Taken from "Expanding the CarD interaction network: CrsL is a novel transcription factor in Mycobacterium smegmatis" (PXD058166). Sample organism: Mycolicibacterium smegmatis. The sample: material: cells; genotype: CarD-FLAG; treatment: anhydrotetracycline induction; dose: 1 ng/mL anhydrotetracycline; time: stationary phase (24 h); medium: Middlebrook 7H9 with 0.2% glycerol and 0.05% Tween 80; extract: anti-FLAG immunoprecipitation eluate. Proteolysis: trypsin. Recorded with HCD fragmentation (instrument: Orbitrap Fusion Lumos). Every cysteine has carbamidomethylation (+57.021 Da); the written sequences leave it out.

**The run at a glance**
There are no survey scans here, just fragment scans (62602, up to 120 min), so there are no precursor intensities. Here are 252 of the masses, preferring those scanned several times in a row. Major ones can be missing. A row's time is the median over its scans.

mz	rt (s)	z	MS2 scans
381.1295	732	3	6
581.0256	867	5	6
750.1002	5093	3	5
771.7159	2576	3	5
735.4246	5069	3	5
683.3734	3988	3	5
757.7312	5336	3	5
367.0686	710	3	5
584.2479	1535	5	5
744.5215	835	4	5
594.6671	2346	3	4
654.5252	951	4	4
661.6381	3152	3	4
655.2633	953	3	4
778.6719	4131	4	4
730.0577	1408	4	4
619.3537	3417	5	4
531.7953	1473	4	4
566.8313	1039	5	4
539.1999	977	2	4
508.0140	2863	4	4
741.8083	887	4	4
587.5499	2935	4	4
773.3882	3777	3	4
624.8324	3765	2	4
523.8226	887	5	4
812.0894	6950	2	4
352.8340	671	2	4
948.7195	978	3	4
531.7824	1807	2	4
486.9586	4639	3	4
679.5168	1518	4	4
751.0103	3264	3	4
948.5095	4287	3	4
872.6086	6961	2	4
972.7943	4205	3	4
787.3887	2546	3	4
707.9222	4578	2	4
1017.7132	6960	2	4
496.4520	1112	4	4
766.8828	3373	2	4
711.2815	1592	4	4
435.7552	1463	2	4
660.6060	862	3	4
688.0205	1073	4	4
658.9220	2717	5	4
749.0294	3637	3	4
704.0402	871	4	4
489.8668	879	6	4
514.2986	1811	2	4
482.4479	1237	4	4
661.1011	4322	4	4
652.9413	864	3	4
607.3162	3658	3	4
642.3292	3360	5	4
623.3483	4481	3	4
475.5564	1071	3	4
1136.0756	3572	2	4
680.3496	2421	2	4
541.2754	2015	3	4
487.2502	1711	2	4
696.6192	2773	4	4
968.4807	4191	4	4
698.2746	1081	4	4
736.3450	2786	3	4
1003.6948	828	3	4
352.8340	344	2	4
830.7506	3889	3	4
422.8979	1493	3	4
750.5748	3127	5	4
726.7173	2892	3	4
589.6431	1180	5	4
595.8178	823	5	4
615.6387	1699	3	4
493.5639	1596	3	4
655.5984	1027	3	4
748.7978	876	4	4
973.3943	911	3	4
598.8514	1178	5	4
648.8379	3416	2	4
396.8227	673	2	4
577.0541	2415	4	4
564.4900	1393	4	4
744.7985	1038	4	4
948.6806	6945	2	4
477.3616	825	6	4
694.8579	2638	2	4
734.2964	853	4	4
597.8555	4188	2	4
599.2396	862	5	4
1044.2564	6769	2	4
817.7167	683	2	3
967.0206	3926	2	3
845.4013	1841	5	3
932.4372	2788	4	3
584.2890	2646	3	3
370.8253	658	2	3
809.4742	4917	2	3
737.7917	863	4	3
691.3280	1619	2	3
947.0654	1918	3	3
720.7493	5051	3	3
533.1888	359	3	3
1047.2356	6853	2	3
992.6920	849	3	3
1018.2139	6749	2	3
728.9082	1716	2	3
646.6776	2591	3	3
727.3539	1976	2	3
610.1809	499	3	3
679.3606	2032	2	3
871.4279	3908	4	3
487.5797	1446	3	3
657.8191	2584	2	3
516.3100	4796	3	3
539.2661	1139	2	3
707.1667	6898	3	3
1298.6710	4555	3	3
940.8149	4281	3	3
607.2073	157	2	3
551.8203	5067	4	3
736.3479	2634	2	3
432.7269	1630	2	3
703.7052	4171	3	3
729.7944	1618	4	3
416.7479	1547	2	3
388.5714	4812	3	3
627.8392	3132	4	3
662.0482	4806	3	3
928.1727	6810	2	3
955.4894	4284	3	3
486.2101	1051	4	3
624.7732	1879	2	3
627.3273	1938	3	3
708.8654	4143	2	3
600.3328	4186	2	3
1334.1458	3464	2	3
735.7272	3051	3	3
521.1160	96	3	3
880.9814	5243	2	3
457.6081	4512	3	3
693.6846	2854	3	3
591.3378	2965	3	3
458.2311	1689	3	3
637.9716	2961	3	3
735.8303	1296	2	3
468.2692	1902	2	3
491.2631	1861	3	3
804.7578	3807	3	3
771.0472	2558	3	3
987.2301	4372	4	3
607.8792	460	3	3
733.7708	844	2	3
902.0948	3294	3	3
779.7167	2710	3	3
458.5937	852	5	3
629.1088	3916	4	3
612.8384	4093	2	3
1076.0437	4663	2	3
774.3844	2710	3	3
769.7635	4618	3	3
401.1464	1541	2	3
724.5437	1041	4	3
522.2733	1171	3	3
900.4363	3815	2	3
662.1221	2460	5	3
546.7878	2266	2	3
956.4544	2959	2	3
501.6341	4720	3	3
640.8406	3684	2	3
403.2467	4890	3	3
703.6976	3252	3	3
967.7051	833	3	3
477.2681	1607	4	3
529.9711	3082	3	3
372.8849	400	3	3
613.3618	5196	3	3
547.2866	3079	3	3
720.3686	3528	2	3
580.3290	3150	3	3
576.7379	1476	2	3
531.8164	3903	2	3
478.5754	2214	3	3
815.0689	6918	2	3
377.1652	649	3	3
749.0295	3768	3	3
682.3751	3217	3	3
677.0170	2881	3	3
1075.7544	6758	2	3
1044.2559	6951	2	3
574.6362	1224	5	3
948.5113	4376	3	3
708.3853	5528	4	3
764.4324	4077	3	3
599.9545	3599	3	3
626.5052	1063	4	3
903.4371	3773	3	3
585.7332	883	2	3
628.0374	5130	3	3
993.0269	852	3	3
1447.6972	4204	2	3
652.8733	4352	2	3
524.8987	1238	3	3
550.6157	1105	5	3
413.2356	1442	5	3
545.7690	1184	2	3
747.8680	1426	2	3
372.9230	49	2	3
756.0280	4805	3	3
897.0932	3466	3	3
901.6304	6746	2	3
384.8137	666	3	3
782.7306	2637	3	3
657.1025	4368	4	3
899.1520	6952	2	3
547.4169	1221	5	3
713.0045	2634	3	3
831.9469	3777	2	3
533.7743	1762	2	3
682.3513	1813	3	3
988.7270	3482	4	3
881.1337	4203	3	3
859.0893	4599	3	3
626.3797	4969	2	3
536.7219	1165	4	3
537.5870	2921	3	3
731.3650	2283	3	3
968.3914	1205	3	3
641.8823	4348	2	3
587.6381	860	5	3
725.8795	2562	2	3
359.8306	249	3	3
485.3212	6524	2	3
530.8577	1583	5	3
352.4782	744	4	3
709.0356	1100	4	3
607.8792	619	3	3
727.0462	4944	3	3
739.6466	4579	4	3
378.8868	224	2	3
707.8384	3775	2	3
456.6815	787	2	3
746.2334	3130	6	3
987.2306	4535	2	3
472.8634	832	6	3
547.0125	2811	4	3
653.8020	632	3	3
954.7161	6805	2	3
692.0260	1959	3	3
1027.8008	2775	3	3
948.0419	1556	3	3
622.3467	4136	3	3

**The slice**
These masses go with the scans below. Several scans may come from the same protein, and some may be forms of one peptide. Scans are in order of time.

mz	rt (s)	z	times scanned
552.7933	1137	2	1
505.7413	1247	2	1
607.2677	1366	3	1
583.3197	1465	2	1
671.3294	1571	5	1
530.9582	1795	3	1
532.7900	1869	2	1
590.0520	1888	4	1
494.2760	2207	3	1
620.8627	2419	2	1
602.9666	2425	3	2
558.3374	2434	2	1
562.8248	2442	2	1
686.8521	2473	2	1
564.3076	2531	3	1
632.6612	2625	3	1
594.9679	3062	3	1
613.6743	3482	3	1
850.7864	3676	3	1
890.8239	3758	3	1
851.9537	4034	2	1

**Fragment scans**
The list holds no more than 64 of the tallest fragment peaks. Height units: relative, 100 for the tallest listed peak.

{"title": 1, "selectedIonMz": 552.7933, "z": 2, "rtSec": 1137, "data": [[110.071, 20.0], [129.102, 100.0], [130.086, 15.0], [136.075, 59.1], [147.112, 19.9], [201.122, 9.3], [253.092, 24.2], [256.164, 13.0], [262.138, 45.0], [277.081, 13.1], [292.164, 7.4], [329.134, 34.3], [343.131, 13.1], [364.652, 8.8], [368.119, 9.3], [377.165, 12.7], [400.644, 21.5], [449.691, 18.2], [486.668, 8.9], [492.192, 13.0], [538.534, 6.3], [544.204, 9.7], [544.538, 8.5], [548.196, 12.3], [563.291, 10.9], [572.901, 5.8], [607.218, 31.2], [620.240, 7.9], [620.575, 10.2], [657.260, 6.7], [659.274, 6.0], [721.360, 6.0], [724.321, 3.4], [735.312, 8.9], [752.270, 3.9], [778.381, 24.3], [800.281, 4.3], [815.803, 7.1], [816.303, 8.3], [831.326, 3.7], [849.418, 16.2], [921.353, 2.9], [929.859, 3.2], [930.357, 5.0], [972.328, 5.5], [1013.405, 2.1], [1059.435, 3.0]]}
Candidate peptides:
- AALAGGTPYQR (confidence 90%)
Source protein: HTH-type transcriptional repressor KstR (kstR, A0R528)
Annotated peaks: imm. Y at 136.075, y7 at 778.381, y8 at 849.418, b3 at 256.164, y4 at 563.291, y6 at 721.360

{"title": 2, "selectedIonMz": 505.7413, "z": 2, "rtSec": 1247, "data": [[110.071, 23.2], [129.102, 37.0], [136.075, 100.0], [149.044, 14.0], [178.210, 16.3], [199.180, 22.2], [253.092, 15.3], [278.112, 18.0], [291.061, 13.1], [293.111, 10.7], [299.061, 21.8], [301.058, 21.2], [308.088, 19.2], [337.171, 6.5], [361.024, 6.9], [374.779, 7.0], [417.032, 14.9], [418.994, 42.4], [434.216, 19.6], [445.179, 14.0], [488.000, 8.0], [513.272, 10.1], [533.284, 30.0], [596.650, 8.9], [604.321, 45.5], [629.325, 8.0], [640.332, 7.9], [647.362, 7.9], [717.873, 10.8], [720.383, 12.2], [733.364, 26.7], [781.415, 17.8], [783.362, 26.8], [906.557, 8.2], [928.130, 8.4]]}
Candidate peptides:
- GGYEAVQMR (confidence 98%)
Source protein: HTH-type transcriptional repressor KstR (kstR, A0R528)
Annotated peaks: imm. Y at 136.075, y5 at 604.321, y4 at 533.284, y6 at 733.364, y3 at 434.216, b3 at 278.112

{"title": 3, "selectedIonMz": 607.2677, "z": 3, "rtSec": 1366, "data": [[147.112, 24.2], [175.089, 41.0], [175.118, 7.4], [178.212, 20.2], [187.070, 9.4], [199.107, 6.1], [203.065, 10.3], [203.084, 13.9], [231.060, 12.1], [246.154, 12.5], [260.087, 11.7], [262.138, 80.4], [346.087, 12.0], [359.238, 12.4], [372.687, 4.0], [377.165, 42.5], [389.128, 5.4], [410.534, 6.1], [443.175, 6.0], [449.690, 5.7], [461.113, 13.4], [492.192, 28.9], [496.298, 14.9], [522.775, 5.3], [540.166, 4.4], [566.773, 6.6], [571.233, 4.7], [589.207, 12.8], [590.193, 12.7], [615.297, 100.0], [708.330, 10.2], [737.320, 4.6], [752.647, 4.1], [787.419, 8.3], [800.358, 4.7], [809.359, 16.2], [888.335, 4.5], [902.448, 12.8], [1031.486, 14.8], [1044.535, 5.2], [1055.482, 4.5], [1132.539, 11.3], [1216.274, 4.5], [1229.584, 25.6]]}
Candidate peptides:
- AMSDGEPTEDQYHIAR (confidence 99%)
Source protein: HTH-type transcriptional repressor KstR (kstR, A0R528)
Annotated peaks: y10^2+ at 615.297, a2 at 175.089, y10 at 1229.584, y14^2+ at 809.359, y4 at 496.298, y8 at 1031.486, b2 at 203.084, y7 at 902.448, y2 at 246.154, y3 at 359.238, int SDG at 260.087, y9 at 1132.539, int SD at 203.065, y12^2+ at 708.330, int GE at 187.070, y6 at 787.419, y1 at 175.118, y9^2+ at 566.773, int PT at 199.107, int PTED at 443.175, int SDGE at 389.128, y14-18^2+ at 800.358, int PTEDQ at 571.233

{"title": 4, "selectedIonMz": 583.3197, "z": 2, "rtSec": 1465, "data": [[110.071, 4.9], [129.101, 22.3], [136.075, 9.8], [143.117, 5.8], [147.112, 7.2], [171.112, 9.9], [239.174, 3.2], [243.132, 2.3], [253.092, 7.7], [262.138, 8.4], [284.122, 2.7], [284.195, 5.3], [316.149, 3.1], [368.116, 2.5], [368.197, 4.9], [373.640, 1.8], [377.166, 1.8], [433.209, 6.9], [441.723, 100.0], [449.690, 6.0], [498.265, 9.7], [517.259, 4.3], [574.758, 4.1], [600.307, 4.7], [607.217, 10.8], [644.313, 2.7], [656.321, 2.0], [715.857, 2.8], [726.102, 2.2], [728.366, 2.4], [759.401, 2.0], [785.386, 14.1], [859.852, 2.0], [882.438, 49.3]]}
Candidate peptides:
- GLLPGQQRPAE (confidence 99%)
Source protein: Integral membrane protein (MSMEI_4511, I7FHW5)
Annotated peaks: y8^2+ at 441.723, y8 at 882.438, y7 at 785.386, b2 at 171.112, y9^2+ at 498.265, y8-17^2+ at 433.209, a2 at 143.117, b3 at 284.195, y5 at 600.307, y3 at 316.149, y6 at 728.366

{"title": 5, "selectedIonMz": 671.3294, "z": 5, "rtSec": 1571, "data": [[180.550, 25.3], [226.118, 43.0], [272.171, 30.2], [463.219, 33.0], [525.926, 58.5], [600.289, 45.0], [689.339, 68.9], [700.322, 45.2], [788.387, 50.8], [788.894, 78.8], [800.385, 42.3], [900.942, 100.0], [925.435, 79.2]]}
Candidate peptides:
- RPADGGAHRFPSQPTPQPGPQFTPQPSDEPR (confidence 60%)
Source protein: DUF6779 domain-containing protein (MSMEI_5940, I7FU42), if the peptide is right
Annotated peaks: b17^2+ at 900.942, y8 at 925.435, b15^2+ 13C at 788.894, b13^2+ at 689.339, b15^3+ at 525.926, b15^2+ at 788.387, y6 at 700.322, int QP at 226.118, y8^2+ at 463.219, y2 at 272.171

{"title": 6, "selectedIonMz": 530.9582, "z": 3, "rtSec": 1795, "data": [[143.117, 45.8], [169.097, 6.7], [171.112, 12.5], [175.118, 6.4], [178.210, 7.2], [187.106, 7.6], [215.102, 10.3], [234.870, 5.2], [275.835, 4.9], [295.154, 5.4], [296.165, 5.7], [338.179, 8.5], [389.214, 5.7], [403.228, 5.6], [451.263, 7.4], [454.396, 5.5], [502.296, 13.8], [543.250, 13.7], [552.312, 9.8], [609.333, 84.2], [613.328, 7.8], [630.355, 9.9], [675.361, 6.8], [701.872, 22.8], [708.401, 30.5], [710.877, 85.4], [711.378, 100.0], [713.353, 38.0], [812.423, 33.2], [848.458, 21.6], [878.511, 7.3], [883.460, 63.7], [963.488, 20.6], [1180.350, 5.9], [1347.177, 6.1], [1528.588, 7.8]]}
Candidate peptides:
- AVAERADVAVGTLYR (confidence 99%)
Source protein: HTH-type transcriptional repressor KstR (kstR, A0R528)
Annotated peaks: y13^2+ 13C at 711.378, y13^2+ at 710.877, y5 at 609.333, b9 at 883.460, a2 at 143.117, b7 at 713.353, b8 at 812.423, y6 at 708.401, y13-18^2+ at 701.872, b2 at 171.112, int DV at 215.102, y4 at 552.312, y2 at 338.179, int DV-28 at 187.106, y3 at 451.263, y8 at 878.511, y12^2+ at 675.361, y1 at 175.118, y5-18^2+ at 296.165

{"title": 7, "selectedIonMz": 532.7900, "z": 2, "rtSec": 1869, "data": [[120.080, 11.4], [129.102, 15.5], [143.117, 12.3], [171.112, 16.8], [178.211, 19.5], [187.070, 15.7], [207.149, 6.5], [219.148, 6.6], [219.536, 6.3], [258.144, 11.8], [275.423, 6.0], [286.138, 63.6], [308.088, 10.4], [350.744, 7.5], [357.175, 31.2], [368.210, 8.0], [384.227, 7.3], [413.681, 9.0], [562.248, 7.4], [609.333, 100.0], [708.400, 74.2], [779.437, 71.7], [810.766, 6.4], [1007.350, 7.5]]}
Compared with scan 6, this peptide measures about 526.29 Da lighter. Recurring here: that scan's y5 and y6. Shifted by that mass: scan 6's b7 to 187.070 (b2 here), b8 to 286.138 (b3 here), b9 to 357.175 (b4 here).
Candidate peptides:
- ADVAVGTLYR (confidence 90%)
Source protein: HTH-type transcriptional repressor KstR (kstR, A0R528)
Annotated peaks: y5 at 609.333, y6 at 708.400, y7 at 779.437, b3 at 286.138, b4 at 357.175, int VA at 171.112, b2 at 187.070, int VA-28 at 143.117, a3 at 258.144

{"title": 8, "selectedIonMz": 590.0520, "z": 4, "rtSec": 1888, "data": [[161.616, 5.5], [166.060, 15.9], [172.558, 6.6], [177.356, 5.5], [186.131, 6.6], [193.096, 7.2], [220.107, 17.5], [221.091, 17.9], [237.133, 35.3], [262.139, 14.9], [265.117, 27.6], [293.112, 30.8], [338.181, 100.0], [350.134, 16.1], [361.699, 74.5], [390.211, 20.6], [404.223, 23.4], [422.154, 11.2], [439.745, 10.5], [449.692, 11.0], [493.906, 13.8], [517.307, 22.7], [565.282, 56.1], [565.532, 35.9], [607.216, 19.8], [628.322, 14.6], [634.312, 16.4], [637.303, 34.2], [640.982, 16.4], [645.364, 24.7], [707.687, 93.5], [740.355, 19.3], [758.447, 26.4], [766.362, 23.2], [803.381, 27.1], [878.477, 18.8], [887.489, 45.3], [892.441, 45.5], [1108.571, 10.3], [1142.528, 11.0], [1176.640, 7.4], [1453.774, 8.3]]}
Candidate peptides:
- VHASRLDVPDVETTDIRDYR (confidence 90%)
Source protein: DUF6779 domain-containing protein (MSMEI_5940, I7FU42)
Annotated peaks: y2 at 338.181, y18^3+ at 707.687, y5^2+ at 361.699, y19^4+ at 565.282, y19^4+ 13C at 565.532, b2 at 237.133, b7^2+ at 390.211, y12^2+ at 740.355, b8 at 878.477, y10^2+ at 634.312, y12^3+ at 493.906, b8^2+ at 439.745
Another precursor seems to contribute: YEELQITAGR [z=2] - b2 at 293.112, y4 at 404.223, b3 at 422.154, y5 at 517.307, y6 at 645.364, y7 at 758.447, y8 at 887.489

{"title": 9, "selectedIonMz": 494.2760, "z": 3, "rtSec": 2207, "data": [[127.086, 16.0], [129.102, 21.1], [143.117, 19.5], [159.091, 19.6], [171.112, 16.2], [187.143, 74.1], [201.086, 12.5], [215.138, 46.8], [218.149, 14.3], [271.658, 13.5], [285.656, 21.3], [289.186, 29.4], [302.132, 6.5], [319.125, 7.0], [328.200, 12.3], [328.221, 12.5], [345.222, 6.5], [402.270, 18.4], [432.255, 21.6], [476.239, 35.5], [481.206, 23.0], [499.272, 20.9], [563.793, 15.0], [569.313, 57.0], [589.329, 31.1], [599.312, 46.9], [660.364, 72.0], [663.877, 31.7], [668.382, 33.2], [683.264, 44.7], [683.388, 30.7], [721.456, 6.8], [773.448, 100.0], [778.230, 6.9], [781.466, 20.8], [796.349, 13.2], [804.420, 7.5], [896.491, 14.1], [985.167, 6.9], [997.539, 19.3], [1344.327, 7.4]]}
Candidate peptides:
- LGIAETDLVHSGIR (confidence 99%)
Source protein: Pyruvate ferredoxin/flavodoxin oxidoreductase family protein (MSMEG_5100, A0R2G2)
Annotated peaks: y5 at 569.313, y11^2+ at 599.312, y6 at 668.382, y4 at 432.255, y9^2+ at 499.272, y7 at 781.466, a2 at 143.117, y9 at 997.539, b2 at 171.112, y10^2+ at 563.793, y8 at 896.491, y3-17 at 328.200, y3 at 345.222, int AET at 302.132
Another precursor seems to contribute: CLKAPILSDSSCK [z=3] - y4 at 481.206, y6 at 683.264, b6 at 683.388, y7 at 796.349

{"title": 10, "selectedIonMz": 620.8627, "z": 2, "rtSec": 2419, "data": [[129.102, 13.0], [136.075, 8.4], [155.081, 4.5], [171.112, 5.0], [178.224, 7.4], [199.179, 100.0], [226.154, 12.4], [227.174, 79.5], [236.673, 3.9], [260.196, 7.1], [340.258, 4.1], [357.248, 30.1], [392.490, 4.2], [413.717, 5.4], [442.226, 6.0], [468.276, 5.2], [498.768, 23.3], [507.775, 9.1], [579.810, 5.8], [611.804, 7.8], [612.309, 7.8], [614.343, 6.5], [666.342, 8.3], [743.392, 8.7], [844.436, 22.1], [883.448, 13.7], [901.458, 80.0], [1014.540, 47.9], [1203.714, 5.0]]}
Candidate peptides:
- LLIGTEEQPKI (confidence 99%)
Source protein: HTH-type transcriptional repressor KstR (kstR, A0R528)
Annotated peaks: a2 at 199.179, y8 at 901.458, b2 at 227.174, y9 at 1014.540, y3 at 357.248, y9-18^2+ at 498.768, y7 at 844.436, y8-18 at 883.448, int PK at 226.154, y9^2+ at 507.775, y6 at 743.392, y2 at 260.196, y5 at 614.343, y8-18^2+ at 442.226, y7-18^2+ at 413.717, y4-17 at 468.276, int IG at 171.112, b3 at 340.258

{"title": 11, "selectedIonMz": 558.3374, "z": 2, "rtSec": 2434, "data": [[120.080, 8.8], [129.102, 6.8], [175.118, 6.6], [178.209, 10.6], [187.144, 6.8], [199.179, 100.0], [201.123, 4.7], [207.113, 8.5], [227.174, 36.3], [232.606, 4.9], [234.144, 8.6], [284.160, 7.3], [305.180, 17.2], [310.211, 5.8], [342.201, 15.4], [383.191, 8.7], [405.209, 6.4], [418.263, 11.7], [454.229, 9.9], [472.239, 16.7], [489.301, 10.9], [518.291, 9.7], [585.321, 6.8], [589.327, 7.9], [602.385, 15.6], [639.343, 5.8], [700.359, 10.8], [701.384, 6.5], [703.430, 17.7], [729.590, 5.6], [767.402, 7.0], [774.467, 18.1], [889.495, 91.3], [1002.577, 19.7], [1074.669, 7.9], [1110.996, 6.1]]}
Candidate peptides:
- ILDATLAIASK (confidence 99%)
Source protein: HTH-type transcriptional repressor KstR (kstR, A0R528)
Annotated peaks: a2 at 199.179, y9 at 889.495, b2 at 227.174, y10 at 1002.577, y8 at 774.467, y7 at 703.430, y3 at 305.180, y6 at 602.385, b3 at 342.201, y4 at 418.263, y5 at 489.301, y2 at 234.144, y1-18 at 129.102

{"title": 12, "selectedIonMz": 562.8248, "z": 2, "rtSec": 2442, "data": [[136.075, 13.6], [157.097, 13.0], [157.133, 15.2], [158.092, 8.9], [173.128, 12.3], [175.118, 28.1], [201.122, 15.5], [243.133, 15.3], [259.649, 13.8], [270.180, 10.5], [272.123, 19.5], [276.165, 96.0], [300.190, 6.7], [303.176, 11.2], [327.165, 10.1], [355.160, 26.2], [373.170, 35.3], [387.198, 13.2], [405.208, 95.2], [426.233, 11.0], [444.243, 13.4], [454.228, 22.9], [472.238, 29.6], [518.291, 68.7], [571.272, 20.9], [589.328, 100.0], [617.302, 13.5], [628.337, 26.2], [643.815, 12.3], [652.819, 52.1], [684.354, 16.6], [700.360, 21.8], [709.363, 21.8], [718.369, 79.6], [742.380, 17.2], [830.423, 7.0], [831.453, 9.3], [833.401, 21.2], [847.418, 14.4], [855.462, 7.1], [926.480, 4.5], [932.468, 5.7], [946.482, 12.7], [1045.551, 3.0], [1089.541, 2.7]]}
Candidate peptides:
- LGVINPLDQR (confidence 90%)
Source protein: Pyruvate ferredoxin/flavodoxin oxidoreductase family protein (MSMEG_5100, A0R2G2)
Annotated peaks: y1 at 175.118, y5 at 628.337, y6 at 742.380, y2 at 303.176, b3 at 270.180, y1-17 at 158.092, y7 at 855.462
Another precursor seems to contribute: VGDTVVYPHHGAALIEAIETR [z=4] - b2 at 157.097, b3 at 272.123, y2 at 276.165, b4 at 373.170, y3 at 405.208, b5 at 472.238, y4 at 518.291, y5 at 589.328, y6 at 718.369, y7 at 831.453

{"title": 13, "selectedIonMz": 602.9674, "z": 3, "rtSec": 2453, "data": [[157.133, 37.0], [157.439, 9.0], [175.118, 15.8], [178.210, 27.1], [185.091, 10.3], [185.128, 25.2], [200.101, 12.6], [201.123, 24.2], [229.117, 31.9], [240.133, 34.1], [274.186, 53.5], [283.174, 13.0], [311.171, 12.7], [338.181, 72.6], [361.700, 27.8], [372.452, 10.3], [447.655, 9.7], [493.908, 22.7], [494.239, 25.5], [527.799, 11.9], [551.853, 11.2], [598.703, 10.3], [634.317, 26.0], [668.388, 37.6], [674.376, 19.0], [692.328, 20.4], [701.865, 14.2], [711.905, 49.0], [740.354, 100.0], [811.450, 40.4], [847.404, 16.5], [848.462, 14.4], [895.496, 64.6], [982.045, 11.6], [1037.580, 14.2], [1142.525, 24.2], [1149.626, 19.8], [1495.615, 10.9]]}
Against scan 8, the neutral mass is about 550.30 Da lighter. Recurring here: scan 8's y2, y5^2+, y10^2+, y12^2+ and y12^3+.
Candidate peptides:
- LDVPDVETTDIRDYR (confidence 99%)
Source protein: DUF6779 domain-containing protein (MSMEI_5940, I7FU42)
Annotated peaks: y12^2+ at 740.354, y2 at 338.181, b2 at 229.117, y5^2+ at 361.700, y10^2+ at 634.317, y12^3+ 13C at 494.239, a2 at 201.123, y12^3+ at 493.908, y14^2+ at 847.404, y1 at 175.118

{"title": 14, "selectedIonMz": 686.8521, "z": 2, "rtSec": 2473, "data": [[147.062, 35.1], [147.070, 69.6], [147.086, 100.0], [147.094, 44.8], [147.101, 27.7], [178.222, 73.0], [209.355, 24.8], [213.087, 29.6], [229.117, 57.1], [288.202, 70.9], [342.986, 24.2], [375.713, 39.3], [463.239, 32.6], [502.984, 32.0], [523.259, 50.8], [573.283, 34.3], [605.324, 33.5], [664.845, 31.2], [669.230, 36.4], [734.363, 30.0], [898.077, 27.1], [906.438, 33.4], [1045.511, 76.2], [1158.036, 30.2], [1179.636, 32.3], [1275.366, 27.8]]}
Candidate peptides:
- LDVPDVETTDIR (confidence 90%)
Source protein: DUF6779 domain-containing protein (MSMEI_5940, I7FU42)
Annotated peaks: y9 at 1045.511, y2 at 288.202, b2 at 229.117, y9^2+ at 523.259, y5 at 605.324, y6 at 734.363

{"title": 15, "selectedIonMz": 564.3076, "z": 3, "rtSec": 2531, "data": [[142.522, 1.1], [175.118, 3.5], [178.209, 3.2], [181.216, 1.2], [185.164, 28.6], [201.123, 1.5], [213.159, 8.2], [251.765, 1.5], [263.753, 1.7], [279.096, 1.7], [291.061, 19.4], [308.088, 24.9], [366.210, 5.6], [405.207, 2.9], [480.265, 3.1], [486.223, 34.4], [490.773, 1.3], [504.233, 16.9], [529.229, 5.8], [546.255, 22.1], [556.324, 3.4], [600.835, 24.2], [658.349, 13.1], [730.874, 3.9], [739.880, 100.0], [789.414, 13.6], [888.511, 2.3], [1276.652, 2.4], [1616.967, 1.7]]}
Candidate peptides:
- LVYDLQLDREISAR (confidence 99%)
Source protein: DUF6779 domain-containing protein (MSMEI_5940, I7FU42)
Annotated peaks: y12^2+ at 739.880, a2 at 185.164, y10^2+ at 600.835, y13^2+ at 789.414, y11^2+ at 658.349, b2 at 213.159, y6^2+ at 366.210, y12-18^2+ at 730.874, y1 at 175.118, y8^2+ at 480.265, int YD at 279.096, int IS at 201.123

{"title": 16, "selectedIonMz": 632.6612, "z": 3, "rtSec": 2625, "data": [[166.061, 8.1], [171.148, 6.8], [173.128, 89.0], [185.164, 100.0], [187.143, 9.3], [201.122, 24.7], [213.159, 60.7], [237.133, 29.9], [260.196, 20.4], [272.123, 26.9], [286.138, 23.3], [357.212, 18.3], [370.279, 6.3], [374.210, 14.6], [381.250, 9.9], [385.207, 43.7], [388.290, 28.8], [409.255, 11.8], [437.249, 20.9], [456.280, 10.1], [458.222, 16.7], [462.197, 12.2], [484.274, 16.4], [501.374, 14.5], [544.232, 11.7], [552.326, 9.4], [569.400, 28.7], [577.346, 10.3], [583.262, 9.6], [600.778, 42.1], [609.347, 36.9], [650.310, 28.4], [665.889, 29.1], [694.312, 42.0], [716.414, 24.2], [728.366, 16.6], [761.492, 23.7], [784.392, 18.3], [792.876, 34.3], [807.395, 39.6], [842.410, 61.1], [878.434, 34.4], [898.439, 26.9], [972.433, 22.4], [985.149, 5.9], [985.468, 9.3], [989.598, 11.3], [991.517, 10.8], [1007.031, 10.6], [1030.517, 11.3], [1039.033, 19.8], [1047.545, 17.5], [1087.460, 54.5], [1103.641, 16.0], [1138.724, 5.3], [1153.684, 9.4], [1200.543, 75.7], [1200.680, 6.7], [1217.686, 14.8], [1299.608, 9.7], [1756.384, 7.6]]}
Candidate peptides:
- IVVGDLVLDEDSHEVTR (confidence 99%)
Source protein: DNA-binding response regulator (MSMEG_4990, A0R253)
Annotated peaks: a2 at 185.164, y10 at 1200.543, y15^2+ at 842.410, b2 at 213.159, y9 at 1087.460, int VGDL at 385.207, y10^2+ at 600.778, y14^2+ at 792.876, y11^2+ at 650.310, int VGD at 272.123, int GDL at 286.138, y8 at 972.433, y6 at 728.366, b5 at 484.274, y9^2+ at 544.232, a5 at 456.280, y11 at 1299.608
Another precursor seems to contribute: SIVHPSYNSNTLNNDIM(ox)LIKLK [z=4] - b2 at 201.122, y2 at 260.196, y3 at 388.290, b4 at 437.249, y4 at 501.374, y6 at 761.492, b7 at 784.392, b8 at 898.439, b9 at 985.468, y8 at 989.598, y9 at 1103.641, y10 at 1217.686

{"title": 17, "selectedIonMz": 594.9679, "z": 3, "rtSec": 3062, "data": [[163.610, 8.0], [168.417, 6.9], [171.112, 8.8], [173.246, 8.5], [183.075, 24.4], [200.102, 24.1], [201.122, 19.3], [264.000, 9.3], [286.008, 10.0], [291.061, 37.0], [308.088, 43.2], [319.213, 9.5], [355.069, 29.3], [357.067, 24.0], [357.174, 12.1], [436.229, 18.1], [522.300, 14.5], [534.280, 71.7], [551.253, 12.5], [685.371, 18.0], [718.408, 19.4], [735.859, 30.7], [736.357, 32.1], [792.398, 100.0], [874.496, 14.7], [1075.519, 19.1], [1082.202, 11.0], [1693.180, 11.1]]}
Candidate peptides:
- AQILDRVWSYDFGGR (confidence 90%)
Source protein: DNA-binding response regulator (MSMEG_4990, A0R253)
Annotated peaks: y13^2+ at 792.398, y12^2+ 13C at 736.357, y12^2+ at 735.859, b2-17 at 183.075, b2 at 200.102, y4 at 436.229, y5 at 551.253

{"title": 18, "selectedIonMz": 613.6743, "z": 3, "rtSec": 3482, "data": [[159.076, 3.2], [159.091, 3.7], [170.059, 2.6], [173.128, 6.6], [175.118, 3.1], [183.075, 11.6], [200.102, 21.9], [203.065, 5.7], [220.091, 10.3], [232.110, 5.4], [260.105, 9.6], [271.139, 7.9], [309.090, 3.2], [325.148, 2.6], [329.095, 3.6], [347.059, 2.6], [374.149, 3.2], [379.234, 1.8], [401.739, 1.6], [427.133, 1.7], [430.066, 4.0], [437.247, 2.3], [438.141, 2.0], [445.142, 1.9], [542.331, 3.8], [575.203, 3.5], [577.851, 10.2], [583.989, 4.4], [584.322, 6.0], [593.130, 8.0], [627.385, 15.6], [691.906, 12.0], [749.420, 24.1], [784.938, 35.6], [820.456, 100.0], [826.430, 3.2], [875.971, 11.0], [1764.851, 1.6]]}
Candidate peptides:
- AQAADEVAALRAELAALR (confidence 90%)
Source protein: DUF6779 domain-containing protein (MSMEI_5940, I7FU42)
Annotated peaks: y16^2+ at 820.456, y15^2+ at 784.938, y14^2+ at 749.420, b2 at 200.102, y12^2+ at 627.385, y13^2+ at 691.906, b2-17 at 183.075, y17-17^2+ at 875.971, y11^2+ at 577.851, b3 at 271.139, y10^2+ at 542.331, y1 at 175.118, b4-17 at 325.148

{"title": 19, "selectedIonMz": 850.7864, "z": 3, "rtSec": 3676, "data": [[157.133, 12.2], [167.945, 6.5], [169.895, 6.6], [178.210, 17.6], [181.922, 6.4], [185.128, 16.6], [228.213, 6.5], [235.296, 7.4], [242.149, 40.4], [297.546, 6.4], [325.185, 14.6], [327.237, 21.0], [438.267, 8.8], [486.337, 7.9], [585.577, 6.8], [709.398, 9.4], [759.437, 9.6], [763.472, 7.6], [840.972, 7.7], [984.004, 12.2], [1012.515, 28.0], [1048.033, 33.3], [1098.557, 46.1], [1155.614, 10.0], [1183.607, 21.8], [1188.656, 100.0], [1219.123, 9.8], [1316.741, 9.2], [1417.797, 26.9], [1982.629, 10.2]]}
Candidate peptides:
- IAGLTAGGDDYVTKPFSLEEVVLR (confidence 90%)
Source protein: DNA-binding response regulator (MSMEG_4990, A0R253)
Annotated peaks: y10 at 1188.656, y20^2+ at 1098.557, b3 at 242.149, y19^2+ at 1048.033, y18^2+ at 1012.515, y12 at 1417.797, y22^2+ at 1183.607, b2 at 185.128, y17^2+ at 984.004, a2 at 157.133, y23^2+ at 1219.123, y12^2+ at 709.398, y11 at 1316.741, b5-18 at 438.267, y4 at 486.337

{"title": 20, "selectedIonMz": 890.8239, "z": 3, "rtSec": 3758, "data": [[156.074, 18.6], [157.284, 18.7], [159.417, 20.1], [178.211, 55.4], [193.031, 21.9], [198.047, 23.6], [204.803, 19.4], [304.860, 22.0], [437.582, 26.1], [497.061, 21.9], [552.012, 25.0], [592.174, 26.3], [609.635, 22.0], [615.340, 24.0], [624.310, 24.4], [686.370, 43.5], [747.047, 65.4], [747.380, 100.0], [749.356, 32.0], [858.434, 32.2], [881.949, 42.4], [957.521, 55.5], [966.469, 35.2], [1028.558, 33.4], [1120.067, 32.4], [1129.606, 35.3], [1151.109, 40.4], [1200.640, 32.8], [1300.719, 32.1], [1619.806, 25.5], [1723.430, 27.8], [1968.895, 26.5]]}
Candidate peptides:
- ITGVGGTGVVTTSQIVATAGTLAGFHVR (confidence 60%)
Source protein: Pyruvate ferredoxin/flavodoxin oxidoreductase family protein (MSMEG_5100, A0R2G2), if the peptide is right
Annotated peaks: y9 at 957.521, y6 at 686.370, y11 at 1129.606, y10 at 1028.558, y12 at 1200.640

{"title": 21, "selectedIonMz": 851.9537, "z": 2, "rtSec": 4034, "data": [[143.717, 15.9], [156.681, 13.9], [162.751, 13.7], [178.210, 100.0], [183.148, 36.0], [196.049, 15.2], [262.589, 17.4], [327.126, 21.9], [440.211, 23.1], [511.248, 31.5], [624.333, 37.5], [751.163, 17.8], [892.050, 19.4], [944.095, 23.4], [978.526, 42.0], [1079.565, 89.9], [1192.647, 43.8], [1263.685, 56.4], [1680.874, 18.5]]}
Candidate peptides:
- GGDPIALTATEFELLR (confidence 90%)
Source protein: DNA-binding response regulator (MSMEG_4990, A0R253)
Annotated peaks: y9 at 1079.565, y11 at 1263.685, y10 at 1192.647, y8 at 978.526, b7 at 624.333, b6 at 511.248, b5 at 440.211, b4 at 327.126

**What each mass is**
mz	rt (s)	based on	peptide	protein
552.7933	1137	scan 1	AALAGGTPYQR	kstR
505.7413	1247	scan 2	GGYEAVQMR	kstR
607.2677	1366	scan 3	AMSDGEPTEDQYHIAR	kstR
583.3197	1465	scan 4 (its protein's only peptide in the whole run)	GLLPGQQRPAE	Integral membrane protein (I7FHW5) (rests on one peptide)
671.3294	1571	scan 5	RPADGGAHRFPSQPTPQPGPQFTPQPSDEPR (uncertain)	DUF6779 domain-containing protein (I7FU42), if the peptide is right
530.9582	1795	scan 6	AVAERADVAVGTLYR	kstR
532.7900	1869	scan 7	ADVAVGTLYR	kstR
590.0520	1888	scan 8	VHASRLDVPDVETTDIRDYR	DUF6779 domain-containing protein (I7FU42)
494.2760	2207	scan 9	LGIAETDLVHSGIR	Pyruvate ferredoxin/flavodoxin oxidoreductase family protein (A0R2G2)
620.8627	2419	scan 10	LLIGTEEQPKI	kstR
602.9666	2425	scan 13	LDVPDVETTDIRDYR	DUF6779 domain-containing protein (I7FU42)
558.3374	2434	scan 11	ILDATLAIASK	kstR
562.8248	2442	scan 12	LGVINPLDQR	Pyruvate ferredoxin/flavodoxin oxidoreductase family protein (A0R2G2)
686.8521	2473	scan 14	LDVPDVETTDIR	DUF6779 domain-containing protein (I7FU42)
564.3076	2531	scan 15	LVYDLQLDREISAR	DUF6779 domain-containing protein (I7FU42)
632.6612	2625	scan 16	IVVGDLVLDEDSHEVTR	DNA-binding response regulator (A0R253)
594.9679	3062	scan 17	AQILDRVWSYDFGGR	DNA-binding response regulator (A0R253)
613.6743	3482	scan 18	AQAADEVAALRAELAALR	DUF6779 domain-containing protein (I7FU42)
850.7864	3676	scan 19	IAGLTAGGDDYVTKPFSLEEVVLR	DNA-binding response regulator (A0R253)
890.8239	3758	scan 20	ITGVGGTGVVTTSQIVATAGTLAGFHVR (uncertain)	Pyruvate ferredoxin/flavodoxin oxidoreductase family protein (A0R2G2), if the peptide is right
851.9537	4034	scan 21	GGDPIALTATEFELLR	DNA-binding response regulator (A0R253)

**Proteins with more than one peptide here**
- Scans 1, 2, 3, 6, 7, 10 and 11: 7 peptides of HTH-type transcriptional repressor KstR (kstR, A0R528). These scans cover residues 24-58, 85-95, 146-161 and 194-204 of its 204 residues.
- Scans 8, 13, 14, 15 and 18: 5 peptides of DUF6779 domain-containing protein (MSMEI_5940, I7FU42). These scans cover residues 82-95, 116-133 and 163-182 of its 539 residues. Scan 5 may belong here too.
- Scans 9 and 12: 2 peptides of Pyruvate ferredoxin/flavodoxin oxidoreductase family protein (MSMEG_5100, A0R2G2). These scans cover residues 303-316 and 320-329 of its 1161 residues. Scan 20 may belong here too.
- Scans 16, 17, 19 and 21: 4 peptides of DNA-binding response regulator (MSMEG_4990, A0R253). These scans cover residues 111-134, 153-185 and 198-212 of its 249 residues.